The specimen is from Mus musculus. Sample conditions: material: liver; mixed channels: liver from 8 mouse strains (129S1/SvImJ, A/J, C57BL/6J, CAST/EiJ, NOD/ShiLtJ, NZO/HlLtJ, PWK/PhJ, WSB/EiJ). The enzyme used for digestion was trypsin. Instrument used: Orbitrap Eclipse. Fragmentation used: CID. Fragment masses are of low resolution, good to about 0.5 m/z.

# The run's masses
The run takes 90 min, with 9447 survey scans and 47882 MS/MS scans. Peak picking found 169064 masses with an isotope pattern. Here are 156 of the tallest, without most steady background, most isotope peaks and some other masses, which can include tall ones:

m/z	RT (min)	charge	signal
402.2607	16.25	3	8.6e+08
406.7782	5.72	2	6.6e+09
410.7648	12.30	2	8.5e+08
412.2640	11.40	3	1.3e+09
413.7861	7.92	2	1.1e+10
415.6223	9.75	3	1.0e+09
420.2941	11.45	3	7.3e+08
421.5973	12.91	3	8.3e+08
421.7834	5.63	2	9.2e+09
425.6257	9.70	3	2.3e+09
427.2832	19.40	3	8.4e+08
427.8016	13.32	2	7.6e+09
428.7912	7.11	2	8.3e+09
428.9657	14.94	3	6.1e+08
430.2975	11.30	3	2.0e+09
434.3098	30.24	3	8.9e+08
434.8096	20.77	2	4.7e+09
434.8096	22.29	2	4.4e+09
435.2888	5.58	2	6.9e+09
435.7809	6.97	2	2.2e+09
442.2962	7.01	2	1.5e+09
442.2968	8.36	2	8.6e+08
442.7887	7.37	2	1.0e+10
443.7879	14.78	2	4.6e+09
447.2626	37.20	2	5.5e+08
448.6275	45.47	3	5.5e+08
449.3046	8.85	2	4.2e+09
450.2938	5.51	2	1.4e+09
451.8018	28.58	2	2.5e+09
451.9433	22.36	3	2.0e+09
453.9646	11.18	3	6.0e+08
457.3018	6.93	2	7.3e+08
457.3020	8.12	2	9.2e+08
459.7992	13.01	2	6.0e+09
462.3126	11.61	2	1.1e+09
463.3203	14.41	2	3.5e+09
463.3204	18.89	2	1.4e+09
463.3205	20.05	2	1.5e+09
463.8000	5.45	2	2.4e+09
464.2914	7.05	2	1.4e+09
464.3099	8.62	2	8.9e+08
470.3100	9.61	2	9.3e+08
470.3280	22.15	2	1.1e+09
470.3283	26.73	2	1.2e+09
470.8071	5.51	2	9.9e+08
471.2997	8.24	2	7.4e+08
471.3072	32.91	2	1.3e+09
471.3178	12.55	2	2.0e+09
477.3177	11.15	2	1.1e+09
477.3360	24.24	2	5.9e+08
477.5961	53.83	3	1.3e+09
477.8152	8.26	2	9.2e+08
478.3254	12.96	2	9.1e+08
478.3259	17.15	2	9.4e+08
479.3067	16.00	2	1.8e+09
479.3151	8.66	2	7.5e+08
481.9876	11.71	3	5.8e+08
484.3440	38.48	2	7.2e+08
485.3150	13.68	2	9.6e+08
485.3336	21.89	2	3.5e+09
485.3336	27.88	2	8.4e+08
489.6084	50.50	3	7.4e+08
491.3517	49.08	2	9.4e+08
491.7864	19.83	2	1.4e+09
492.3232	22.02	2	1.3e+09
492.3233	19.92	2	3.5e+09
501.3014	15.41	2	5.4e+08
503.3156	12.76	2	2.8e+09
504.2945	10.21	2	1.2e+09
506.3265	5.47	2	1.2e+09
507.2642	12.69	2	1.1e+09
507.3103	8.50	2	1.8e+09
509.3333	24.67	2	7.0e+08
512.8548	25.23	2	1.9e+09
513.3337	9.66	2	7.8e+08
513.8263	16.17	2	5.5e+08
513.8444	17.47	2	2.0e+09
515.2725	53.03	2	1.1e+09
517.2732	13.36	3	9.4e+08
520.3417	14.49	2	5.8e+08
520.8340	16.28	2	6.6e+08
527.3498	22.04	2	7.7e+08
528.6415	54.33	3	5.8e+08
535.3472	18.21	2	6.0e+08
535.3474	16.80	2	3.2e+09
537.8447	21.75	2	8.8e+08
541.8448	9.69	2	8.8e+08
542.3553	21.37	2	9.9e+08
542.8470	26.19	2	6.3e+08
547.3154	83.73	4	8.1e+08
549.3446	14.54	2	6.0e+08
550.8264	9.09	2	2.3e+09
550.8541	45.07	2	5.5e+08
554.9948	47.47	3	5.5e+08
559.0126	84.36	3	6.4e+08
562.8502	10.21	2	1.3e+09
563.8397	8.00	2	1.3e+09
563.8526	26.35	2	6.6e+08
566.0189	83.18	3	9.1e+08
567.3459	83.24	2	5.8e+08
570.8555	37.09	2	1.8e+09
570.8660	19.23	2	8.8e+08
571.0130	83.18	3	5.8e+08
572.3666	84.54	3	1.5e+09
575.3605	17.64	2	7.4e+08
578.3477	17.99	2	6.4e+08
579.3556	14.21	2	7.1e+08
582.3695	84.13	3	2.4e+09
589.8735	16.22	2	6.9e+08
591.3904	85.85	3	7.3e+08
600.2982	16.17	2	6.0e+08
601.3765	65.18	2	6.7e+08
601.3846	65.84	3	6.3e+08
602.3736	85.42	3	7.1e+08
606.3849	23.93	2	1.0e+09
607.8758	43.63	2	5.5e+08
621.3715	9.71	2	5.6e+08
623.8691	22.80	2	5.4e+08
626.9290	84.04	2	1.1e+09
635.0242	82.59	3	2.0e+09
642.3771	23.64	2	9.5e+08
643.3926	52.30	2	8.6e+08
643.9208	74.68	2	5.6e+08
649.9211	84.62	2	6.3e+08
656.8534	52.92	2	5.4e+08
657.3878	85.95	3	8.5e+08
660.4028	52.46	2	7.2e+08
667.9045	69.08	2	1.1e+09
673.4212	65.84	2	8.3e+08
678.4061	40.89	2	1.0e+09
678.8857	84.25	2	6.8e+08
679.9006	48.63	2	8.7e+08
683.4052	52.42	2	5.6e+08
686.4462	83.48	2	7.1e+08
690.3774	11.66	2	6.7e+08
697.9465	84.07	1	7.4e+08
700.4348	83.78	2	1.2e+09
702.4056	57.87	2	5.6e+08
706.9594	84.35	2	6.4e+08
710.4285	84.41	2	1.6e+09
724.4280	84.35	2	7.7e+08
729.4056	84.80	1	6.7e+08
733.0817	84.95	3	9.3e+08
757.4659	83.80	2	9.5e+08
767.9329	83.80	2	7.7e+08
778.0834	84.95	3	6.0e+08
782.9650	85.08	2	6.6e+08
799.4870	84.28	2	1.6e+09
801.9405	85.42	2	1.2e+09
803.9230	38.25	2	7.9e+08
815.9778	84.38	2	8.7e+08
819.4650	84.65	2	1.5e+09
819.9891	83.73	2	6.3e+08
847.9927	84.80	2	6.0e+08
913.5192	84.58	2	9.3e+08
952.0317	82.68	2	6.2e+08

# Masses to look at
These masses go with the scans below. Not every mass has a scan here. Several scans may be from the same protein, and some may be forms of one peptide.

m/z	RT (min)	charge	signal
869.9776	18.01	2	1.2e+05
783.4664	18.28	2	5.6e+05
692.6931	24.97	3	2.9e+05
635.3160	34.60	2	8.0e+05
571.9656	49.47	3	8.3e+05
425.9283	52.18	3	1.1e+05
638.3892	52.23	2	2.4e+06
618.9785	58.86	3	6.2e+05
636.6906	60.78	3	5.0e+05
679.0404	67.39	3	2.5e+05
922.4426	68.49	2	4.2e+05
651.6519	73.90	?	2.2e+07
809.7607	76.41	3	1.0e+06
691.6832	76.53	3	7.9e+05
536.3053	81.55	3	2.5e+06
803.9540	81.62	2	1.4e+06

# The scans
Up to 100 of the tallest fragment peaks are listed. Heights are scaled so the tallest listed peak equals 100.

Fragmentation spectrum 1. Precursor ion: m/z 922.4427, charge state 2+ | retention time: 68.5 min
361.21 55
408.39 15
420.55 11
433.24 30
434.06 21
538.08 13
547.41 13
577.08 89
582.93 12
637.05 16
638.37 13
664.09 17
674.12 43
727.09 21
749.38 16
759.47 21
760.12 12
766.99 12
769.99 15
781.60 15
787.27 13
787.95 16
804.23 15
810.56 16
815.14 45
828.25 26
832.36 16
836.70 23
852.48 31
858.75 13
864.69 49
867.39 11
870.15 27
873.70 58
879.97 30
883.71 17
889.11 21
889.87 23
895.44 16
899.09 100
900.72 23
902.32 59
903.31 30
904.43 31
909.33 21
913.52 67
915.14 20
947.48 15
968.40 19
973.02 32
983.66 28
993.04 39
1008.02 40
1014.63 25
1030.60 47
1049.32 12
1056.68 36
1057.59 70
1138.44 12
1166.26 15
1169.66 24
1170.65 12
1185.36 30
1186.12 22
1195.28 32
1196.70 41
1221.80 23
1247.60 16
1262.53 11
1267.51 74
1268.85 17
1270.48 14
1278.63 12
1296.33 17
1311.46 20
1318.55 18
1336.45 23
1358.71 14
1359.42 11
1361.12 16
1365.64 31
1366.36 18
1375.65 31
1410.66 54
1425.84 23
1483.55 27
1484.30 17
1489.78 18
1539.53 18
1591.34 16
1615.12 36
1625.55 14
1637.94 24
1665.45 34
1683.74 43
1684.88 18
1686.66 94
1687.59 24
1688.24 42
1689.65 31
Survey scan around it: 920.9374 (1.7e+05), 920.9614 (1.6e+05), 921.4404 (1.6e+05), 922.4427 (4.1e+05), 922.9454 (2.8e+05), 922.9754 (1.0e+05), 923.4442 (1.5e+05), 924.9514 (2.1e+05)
Possible sequences:
  [+304.2071]-EVS[+27.9949]FQATGDSEWR (75%)
  [+304.2071]-EVSFQAT[+27.9949]GDSEWR (5%)
  something unlisted (20%)
The fragments leave the site open.
Protein: Complement component 1 Q subcomponent-binding protein, mitochondrial (C1qbp, O35658), if the peptide is right
Interpreted peaks (best match):
m/z 577.08: y4
m/z 1267.51: b9
m/z 913.52: precursor-18^2+
m/z 361.21: y2
m/z 1410.66: y12
m/z 1196.70: y10
m/z 1483.55: b11
m/z 1311.46: y11
m/z 749.38: y6
m/z 832.36: y7-18
m/z 895.44: a5
m/z 1049.32: y9

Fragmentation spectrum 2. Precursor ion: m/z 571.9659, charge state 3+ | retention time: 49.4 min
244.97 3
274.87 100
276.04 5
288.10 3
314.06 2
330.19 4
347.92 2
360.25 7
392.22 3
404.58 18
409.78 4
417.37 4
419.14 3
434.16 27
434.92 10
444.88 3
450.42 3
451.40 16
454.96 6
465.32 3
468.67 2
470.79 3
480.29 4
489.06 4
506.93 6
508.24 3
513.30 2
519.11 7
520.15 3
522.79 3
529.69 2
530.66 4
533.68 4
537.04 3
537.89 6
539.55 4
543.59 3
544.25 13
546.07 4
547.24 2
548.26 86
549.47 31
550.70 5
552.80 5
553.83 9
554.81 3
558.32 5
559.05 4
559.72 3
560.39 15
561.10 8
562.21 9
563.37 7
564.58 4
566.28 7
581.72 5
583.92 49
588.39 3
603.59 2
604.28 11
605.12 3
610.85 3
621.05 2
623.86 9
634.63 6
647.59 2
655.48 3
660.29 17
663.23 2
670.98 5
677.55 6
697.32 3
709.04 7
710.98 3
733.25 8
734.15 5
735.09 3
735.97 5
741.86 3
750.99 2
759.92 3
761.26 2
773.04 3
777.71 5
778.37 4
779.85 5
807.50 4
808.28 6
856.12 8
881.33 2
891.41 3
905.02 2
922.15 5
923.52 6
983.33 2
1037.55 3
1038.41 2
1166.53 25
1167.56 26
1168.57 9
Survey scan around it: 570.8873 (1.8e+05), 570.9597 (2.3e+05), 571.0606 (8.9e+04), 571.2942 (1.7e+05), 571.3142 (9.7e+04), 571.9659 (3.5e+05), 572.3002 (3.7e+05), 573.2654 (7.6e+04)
Possible sequences:
  [+304.2071]-EPEFDDEPK[+304.2071] (99%)
Protein: Thyroid hormone receptor-associated protein 3 (Thrap3, Q569Z6)
Interpreted peaks:
m/z 274.87: y2^2+
m/z 548.26: y2
m/z 583.92: b7^2+
m/z 434.16: b1
m/z 1166.53: b7
m/z 404.58: b4^2+
m/z 660.29: b3
m/z 451.40: y1
m/z 807.50: b4

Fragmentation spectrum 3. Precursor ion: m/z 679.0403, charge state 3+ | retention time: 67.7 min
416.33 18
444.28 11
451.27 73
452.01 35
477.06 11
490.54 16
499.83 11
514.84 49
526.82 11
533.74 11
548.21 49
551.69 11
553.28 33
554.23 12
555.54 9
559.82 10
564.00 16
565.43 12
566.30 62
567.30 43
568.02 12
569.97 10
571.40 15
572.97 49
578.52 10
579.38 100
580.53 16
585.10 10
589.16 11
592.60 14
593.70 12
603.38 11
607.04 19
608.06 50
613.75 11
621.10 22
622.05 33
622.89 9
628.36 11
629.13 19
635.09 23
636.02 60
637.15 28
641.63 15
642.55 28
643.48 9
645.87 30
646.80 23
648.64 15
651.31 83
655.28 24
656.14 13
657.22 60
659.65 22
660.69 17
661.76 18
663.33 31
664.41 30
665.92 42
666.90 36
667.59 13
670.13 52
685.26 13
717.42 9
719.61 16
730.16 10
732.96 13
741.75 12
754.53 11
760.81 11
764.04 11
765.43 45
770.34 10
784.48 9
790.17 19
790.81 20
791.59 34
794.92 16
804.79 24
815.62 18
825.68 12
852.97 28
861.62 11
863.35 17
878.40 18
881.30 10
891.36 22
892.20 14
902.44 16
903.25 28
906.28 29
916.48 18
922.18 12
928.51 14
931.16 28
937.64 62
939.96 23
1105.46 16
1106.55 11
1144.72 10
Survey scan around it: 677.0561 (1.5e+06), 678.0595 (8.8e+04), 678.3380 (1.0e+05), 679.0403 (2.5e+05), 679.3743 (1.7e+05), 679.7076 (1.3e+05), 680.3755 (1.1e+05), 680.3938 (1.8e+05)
Possible sequences:
  [+304.2071]-TPGAMEHELVLHQLR (99%)
Protein: Myosin-2 (Myh2, G3UW82) (or a close relative)
Interpreted peaks:
m/z 579.38: b8^2+
m/z 636.02: b9^2+
m/z 514.84: b7^2+
m/z 572.97: y9^2+
m/z 765.43: y6
m/z 553.28: y4
m/z 931.16: b14^2+
m/z 891.36: b6
m/z 815.62: y14^2+
m/z 878.40: y7
m/z 416.33: y3
m/z 892.20: b6 M+1
m/z 554.23: y4 M+1
m/z 1144.72: y9

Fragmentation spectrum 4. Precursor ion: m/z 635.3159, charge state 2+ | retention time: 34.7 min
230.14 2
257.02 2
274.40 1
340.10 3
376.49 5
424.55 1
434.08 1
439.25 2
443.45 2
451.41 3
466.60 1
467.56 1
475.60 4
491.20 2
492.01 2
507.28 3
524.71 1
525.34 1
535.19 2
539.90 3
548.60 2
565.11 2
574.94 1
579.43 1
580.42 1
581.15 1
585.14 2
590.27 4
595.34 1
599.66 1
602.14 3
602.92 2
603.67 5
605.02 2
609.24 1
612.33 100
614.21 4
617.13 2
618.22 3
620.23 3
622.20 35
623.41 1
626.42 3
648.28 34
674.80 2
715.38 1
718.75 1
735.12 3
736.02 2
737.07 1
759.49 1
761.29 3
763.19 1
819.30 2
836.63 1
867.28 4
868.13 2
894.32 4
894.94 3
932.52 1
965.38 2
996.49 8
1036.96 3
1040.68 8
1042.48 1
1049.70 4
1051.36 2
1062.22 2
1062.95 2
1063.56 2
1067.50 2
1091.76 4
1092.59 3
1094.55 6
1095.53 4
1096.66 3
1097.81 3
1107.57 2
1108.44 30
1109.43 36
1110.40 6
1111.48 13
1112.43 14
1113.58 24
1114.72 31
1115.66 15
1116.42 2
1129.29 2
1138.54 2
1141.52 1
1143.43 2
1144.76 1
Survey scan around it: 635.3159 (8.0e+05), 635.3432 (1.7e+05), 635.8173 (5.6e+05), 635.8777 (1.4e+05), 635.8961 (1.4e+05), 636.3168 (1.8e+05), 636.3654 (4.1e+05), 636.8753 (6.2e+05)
Possible sequences:
  [+304.2071]-AMDNMT[+27.9949]VR (90%)
Protein: Adrenodoxin, mitochondrial (Fdx1, P46656)
Interpreted peaks:
m/z 622.20: b3
m/z 648.28: y5
m/z 996.49: b6
m/z 894.32: y7
m/z 867.28: b5
m/z 507.28: b2
m/z 626.42: precursor-18^2+
m/z 868.13: b5 M+1

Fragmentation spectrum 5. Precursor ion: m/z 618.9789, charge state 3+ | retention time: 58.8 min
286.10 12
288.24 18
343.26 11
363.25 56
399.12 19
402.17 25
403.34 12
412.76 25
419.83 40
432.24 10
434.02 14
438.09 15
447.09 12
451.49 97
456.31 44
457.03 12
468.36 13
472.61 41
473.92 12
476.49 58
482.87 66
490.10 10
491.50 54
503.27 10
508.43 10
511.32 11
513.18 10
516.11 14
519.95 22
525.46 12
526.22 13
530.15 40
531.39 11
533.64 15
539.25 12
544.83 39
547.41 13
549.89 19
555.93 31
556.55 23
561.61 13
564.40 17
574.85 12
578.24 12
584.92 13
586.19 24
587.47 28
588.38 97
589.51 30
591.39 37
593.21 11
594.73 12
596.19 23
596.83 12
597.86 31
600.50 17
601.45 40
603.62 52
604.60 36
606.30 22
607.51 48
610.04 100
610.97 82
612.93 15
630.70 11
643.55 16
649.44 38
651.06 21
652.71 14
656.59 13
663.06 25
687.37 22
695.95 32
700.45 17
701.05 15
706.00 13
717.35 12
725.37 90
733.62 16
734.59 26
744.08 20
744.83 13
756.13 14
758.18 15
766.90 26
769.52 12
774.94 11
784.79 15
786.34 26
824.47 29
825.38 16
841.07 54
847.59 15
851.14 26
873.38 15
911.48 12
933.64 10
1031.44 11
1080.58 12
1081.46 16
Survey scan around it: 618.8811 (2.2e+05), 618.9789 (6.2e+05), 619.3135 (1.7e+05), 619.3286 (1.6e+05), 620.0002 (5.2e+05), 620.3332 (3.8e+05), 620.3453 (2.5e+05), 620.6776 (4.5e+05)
Possible sequences:
  [+304.2071]-SMSDVSAEDVQNLR (99%)
Protein: LIM domain only 7 (Lmo7, A0AAQ4VMW3)
Interpreted peaks:
m/z 610.04: b3
m/z 725.37: b4
m/z 482.87: b7-18^2+
m/z 841.07: b13^2+
m/z 491.50: b7^2+
m/z 472.61: y8^2+
m/z 530.15: y4
m/z 402.17: y3
m/z 744.08: y6
m/z 288.24: y2
m/z 873.38: y7
m/z 516.11: y9^2+
m/z 1031.44: y9

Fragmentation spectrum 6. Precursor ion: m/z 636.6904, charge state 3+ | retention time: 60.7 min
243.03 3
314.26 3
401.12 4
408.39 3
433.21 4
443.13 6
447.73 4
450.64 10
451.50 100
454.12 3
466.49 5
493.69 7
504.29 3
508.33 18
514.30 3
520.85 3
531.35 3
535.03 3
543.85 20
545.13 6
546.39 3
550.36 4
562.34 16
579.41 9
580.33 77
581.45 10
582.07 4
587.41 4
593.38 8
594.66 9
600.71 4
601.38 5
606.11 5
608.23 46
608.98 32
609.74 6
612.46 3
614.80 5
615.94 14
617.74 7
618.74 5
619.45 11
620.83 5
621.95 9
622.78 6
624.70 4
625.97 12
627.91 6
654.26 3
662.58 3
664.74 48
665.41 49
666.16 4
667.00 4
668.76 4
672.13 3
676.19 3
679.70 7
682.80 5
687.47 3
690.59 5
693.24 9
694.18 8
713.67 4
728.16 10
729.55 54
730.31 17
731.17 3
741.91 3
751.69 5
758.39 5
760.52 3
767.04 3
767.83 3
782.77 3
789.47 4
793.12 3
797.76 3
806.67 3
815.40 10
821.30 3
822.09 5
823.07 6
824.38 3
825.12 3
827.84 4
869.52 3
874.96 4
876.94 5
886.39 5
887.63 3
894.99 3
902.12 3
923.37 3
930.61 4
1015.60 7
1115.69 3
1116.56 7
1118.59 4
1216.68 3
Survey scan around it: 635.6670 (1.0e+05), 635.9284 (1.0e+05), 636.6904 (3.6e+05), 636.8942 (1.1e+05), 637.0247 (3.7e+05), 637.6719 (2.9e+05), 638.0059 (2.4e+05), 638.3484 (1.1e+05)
Possible sequences:
  [+304.2071]-QEPGVAEAELEK[+304.2071] (99%)
Protein: Bifunctional epoxide hydrolase 2 (Ephx2, P34914)
Interpreted peaks:
m/z 451.50: y1
m/z 580.33: y2
m/z 729.55: b11^2+
m/z 664.74: b10^2+
m/z 608.23: b9^2+
m/z 543.85: b8^2+
m/z 508.33: b7^2+
m/z 562.34: b2 or y2-18
m/z 581.45: y2 M+1
m/z 815.40: b5
m/z 693.24: y3
m/z 1015.60: b7
m/z 886.39: b6

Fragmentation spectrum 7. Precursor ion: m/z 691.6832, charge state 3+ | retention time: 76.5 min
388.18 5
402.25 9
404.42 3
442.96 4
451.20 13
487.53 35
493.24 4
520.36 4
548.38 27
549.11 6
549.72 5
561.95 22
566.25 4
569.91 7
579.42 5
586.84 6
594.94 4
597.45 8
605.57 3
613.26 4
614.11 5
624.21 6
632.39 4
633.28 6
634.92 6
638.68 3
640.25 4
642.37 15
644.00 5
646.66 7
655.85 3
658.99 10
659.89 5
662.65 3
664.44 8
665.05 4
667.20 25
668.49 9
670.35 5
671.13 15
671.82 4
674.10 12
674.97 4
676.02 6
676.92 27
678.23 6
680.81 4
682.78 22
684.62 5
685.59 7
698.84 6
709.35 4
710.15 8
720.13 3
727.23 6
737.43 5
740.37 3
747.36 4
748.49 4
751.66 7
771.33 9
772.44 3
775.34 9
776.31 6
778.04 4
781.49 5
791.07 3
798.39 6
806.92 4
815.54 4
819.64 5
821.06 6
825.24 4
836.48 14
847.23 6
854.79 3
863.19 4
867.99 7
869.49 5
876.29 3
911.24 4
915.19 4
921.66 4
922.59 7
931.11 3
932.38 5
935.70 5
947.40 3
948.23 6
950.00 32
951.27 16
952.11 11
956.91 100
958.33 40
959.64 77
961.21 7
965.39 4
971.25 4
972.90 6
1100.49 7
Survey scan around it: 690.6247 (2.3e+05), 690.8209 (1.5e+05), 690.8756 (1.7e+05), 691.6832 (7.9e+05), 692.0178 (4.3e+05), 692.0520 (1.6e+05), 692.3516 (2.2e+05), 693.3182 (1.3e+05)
Possible sequences: unassigned

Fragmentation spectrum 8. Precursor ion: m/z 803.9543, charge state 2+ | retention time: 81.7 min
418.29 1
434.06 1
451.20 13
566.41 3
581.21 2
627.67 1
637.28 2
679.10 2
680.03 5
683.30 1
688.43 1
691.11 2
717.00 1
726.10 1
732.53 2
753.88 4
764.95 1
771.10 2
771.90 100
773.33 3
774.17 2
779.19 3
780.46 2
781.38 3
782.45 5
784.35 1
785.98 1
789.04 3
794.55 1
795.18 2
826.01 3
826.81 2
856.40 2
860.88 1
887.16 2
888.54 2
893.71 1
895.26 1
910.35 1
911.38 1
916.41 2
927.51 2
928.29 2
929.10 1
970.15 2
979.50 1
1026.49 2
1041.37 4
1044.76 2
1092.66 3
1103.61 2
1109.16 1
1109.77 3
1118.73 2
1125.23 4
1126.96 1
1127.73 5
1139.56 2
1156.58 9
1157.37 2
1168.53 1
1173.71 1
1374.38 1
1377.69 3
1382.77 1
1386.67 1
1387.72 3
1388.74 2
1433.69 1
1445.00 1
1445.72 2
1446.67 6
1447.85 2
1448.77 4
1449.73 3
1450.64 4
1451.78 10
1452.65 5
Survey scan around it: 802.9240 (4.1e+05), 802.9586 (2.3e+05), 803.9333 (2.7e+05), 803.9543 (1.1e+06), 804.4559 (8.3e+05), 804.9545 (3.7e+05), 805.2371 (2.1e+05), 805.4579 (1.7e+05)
Possible sequences:
  [+304.2071]-EM[+15.9949]VTFLDK[+304.2071] (90%)
Protein: Bifunctional epoxide hydrolase 2 (Ephx2, P34914)
Interpreted peaks:
m/z 451.20: y1
m/z 1156.58: b7
m/z 1041.37: b6
m/z 566.41: y2
m/z 781.38: b4
m/z 1026.49: y6
m/z 927.51: y5
m/z 581.21: b2

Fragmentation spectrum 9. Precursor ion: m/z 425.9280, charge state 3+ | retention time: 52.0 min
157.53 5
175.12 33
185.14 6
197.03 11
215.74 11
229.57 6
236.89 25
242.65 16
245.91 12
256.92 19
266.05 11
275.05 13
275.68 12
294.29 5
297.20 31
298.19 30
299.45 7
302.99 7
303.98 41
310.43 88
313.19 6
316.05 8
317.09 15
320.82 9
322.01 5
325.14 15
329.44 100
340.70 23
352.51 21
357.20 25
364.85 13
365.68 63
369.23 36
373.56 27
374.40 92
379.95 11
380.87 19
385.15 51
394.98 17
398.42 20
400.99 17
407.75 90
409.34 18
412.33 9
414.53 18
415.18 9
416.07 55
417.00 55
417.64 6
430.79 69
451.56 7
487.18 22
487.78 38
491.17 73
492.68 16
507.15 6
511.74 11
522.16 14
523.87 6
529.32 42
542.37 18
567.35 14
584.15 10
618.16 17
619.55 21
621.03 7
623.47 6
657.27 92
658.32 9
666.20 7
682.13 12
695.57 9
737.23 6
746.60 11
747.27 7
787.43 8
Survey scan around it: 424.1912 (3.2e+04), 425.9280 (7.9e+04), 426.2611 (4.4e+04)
Possible sequences:
  [+304.2071]-SVQQLIQR (99%)
Protein: Xaa-Pro aminopeptidase 3 (Xpnpep3, B7ZMP1)
Interpreted peaks:
m/z 329.44: y5^2+
m/z 657.27: y5
m/z 374.40: b4^2+
m/z 491.17: b2
m/z 430.79: b5^2+
m/z 416.07: y3
m/z 529.32: y4
m/z 487.78: b6^2+
m/z 175.12: y1
m/z 658.32: y5 M+1
m/z 302.99: y2
m/z 747.27: b4

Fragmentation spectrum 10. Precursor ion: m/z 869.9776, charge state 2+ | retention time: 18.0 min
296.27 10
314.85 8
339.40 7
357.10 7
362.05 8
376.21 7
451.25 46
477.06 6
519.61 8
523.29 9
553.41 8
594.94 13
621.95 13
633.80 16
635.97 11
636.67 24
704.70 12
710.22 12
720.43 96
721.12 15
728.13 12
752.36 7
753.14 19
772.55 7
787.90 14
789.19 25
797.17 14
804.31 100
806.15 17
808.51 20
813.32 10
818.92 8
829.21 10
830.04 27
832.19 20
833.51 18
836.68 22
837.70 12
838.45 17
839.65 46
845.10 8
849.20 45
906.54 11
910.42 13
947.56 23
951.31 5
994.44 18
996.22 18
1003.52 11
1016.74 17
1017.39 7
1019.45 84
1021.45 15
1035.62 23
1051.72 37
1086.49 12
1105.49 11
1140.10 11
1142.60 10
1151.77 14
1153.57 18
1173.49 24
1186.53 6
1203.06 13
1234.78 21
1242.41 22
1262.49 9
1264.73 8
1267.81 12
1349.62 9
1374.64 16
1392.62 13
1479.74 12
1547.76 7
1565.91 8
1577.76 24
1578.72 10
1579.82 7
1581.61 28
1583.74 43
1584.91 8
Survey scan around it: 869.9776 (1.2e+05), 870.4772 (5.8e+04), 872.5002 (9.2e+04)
Possible sequences:
  [+304.2071]-AEAQEGEPTAK[+304.2071] (99%)
Protein: Peptidyl-prolyl cis-trans isomerase E (Ppie, Q9QZH3)
Interpreted peaks:
m/z 720.43: y4
m/z 1019.45: b7
m/z 451.25: y1
m/z 849.20: y5
m/z 1035.62: y7
m/z 1234.78: y9
m/z 833.51: b5
m/z 906.54: y6
m/z 376.21: b1
m/z 1017.39: y7-18
m/z 477.06: a2

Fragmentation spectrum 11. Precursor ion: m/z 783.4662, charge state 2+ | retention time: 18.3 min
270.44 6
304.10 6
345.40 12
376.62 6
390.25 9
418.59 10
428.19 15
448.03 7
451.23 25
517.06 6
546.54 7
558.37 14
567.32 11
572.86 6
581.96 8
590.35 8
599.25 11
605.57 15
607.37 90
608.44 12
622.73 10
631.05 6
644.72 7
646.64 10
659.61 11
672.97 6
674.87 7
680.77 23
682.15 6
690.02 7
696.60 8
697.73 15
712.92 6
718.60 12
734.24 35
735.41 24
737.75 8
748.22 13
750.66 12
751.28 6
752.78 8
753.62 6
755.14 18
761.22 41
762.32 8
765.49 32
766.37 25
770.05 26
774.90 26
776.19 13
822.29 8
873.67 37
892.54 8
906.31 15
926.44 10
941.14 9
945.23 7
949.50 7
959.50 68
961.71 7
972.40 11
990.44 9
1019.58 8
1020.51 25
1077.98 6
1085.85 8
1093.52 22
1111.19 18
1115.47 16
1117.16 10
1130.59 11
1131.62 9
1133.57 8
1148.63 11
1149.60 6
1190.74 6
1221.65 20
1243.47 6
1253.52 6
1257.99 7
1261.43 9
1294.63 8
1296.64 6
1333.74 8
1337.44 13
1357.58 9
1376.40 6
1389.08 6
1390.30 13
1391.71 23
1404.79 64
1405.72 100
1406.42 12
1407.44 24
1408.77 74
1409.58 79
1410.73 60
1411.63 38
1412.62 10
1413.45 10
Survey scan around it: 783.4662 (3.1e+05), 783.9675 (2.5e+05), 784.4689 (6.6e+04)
Possible sequences:
  [+304.2071]-LQNPSDRK[+304.2071] (90%)
Protein: Vesicle-associated membrane protein-associated protein A (Vapa, Q9WV55)
Interpreted peaks:
m/z 607.37: y2
m/z 959.50: b6
m/z 1020.51: y6
m/z 451.23: y1
m/z 1115.47: b7
m/z 906.31: y5
m/z 608.44: y2 M+1
m/z 1148.63: y7
m/z 1130.59: y7-18
m/z 390.25: a1
m/z 1131.62: y7-18 M+1
m/z 590.35: y2-17
m/z 1149.60: y7 M+1

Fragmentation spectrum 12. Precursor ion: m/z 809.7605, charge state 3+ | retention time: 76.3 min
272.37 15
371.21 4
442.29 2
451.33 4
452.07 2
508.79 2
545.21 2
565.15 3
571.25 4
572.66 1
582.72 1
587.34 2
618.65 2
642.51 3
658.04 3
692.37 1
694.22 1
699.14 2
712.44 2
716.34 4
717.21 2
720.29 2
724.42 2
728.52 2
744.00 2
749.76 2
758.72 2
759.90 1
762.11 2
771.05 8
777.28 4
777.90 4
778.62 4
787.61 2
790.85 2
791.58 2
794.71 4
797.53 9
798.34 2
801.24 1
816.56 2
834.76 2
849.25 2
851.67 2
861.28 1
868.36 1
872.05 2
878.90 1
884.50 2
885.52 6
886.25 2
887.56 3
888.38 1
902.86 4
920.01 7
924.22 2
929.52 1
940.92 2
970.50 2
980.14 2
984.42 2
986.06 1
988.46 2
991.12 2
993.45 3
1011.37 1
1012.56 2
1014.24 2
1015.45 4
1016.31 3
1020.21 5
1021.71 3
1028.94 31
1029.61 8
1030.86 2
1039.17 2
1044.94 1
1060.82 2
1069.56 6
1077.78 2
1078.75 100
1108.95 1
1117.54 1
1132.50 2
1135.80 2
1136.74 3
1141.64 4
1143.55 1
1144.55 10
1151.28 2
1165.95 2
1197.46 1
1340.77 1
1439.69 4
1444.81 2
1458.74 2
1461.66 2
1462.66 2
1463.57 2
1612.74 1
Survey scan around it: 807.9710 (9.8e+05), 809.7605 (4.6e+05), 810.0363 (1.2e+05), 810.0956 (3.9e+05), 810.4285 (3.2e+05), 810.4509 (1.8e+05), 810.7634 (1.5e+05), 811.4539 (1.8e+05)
Possible sequences:
  [+304.2071]-PAQEADVEPVVTAGTSEAVPR (90%)
Protein: TraB domain-containing protein (Trabd, Q99JY4)
Interpreted peaks:
m/z 1078.75: b19^2+
m/z 1028.94: b18^2+
m/z 1144.55: b8
m/z 797.53: b13-18^2+
m/z 771.05: b12^2+
m/z 920.01: b16-18^2+
m/z 885.52: b15^2+
m/z 1015.45: b7
m/z 371.21: y3
m/z 1439.69: b11
m/z 571.25: y5
m/z 1016.31: b7 M+1
m/z 642.51: y13^2+
m/z 993.45: b17^2+
m/z 720.29: b11^2+

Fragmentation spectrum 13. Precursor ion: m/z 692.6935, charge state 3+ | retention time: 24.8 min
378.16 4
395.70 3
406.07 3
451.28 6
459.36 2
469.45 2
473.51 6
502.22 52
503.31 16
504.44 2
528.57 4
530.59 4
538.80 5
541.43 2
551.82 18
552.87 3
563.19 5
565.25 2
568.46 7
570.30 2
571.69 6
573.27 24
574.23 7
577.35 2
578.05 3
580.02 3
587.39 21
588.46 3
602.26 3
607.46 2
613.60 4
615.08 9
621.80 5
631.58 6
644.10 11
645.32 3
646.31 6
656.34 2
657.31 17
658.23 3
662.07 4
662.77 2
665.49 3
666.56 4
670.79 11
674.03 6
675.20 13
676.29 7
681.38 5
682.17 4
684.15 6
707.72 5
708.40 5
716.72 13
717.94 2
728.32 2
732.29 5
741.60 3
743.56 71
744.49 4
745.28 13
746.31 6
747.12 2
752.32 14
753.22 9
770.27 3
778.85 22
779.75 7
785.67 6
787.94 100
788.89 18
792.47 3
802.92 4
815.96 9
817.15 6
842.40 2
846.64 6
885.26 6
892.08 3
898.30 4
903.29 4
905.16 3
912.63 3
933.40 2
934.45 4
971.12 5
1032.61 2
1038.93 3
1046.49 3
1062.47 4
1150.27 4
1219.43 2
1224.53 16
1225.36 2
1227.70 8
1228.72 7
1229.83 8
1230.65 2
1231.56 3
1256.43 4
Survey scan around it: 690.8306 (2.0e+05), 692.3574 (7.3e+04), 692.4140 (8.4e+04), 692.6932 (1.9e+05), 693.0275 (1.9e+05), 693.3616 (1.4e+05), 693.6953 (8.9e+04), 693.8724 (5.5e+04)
Possible sequences:
  [+304.2071]-AGEGLGQQGASATAAPETR (90%)
Protein: Ras-related protein Rab-32 (Rab32, Q9CZE3)
Interpreted peaks:
m/z 787.94: b15^2+
m/z 743.56: b14-18^2+
m/z 502.22: y4
m/z 573.27: y5
m/z 778.85: b15-18^2+
m/z 587.39: b10^2+
m/z 551.82: b9^2+
m/z 657.31: b12-18^2+
m/z 503.31: y4 M+1
m/z 752.32: b14^2+
m/z 716.72: b13^2+
m/z 745.28: y7
m/z 644.10: y6 or y13^2+
m/z 574.23: y5 M+1
m/z 746.31: y7 M+1
m/z 732.29: b5
m/z 903.29: y9

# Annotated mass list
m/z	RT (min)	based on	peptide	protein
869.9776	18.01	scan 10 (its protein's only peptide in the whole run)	[+304.2071]-AEAQEGEPTAK[+304.2071]	Ppie (rests on one peptide)
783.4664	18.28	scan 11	[+304.2071]-LQNPSDRK[+304.2071]	Vapa
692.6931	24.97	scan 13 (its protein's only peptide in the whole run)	[+304.2071]-AGEGLGQQGASATAAPETR	Rab32 (rests on one peptide)
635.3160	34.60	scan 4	[+304.2071]-AMDNMT[+27.9949]VR	Fdx1
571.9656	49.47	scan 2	[+304.2071]-EPEFDDEPK[+304.2071]	Thrap3
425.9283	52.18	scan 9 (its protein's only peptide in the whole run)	[+304.2071]-SVQQLIQR	Xpnpep3 (rests on one peptide)
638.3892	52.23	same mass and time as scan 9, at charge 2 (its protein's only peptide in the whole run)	[+304.2071]-SVQQLIQR	Xpnpep3 (rests on one peptide)
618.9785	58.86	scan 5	[+304.2071]-SMSDVSAEDVQNLR	Lmo7
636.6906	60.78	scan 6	[+304.2071]-QEPGVAEAELEK[+304.2071]	Ephx2
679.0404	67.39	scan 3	[+304.2071]-TPGAMEHELVLHQLR	Myh2 (or a close relative)
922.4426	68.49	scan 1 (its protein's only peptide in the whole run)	[+304.2071]-EVS[+27.9949]FQATGDSEWR (uncertain)	C1qbp, if the peptide is right (rests on one peptide)
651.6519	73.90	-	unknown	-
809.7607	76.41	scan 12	[+304.2071]-PAQEADVEPVVTAGTSEAVPR	Trabd
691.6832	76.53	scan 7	unknown	-
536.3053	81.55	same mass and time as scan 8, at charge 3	[+304.2071]-EM[+15.9949]VTFLDK[+304.2071]	Ephx2
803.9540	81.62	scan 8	[+304.2071]-EM[+15.9949]VTFLDK[+304.2071]	Ephx2

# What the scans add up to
- Scans 6 and 8: 2 peptides of Bifunctional epoxide hydrolase 2 (Ephx2, P34914). These scans cover residues 314-321 and 386-397 of its 554 residues.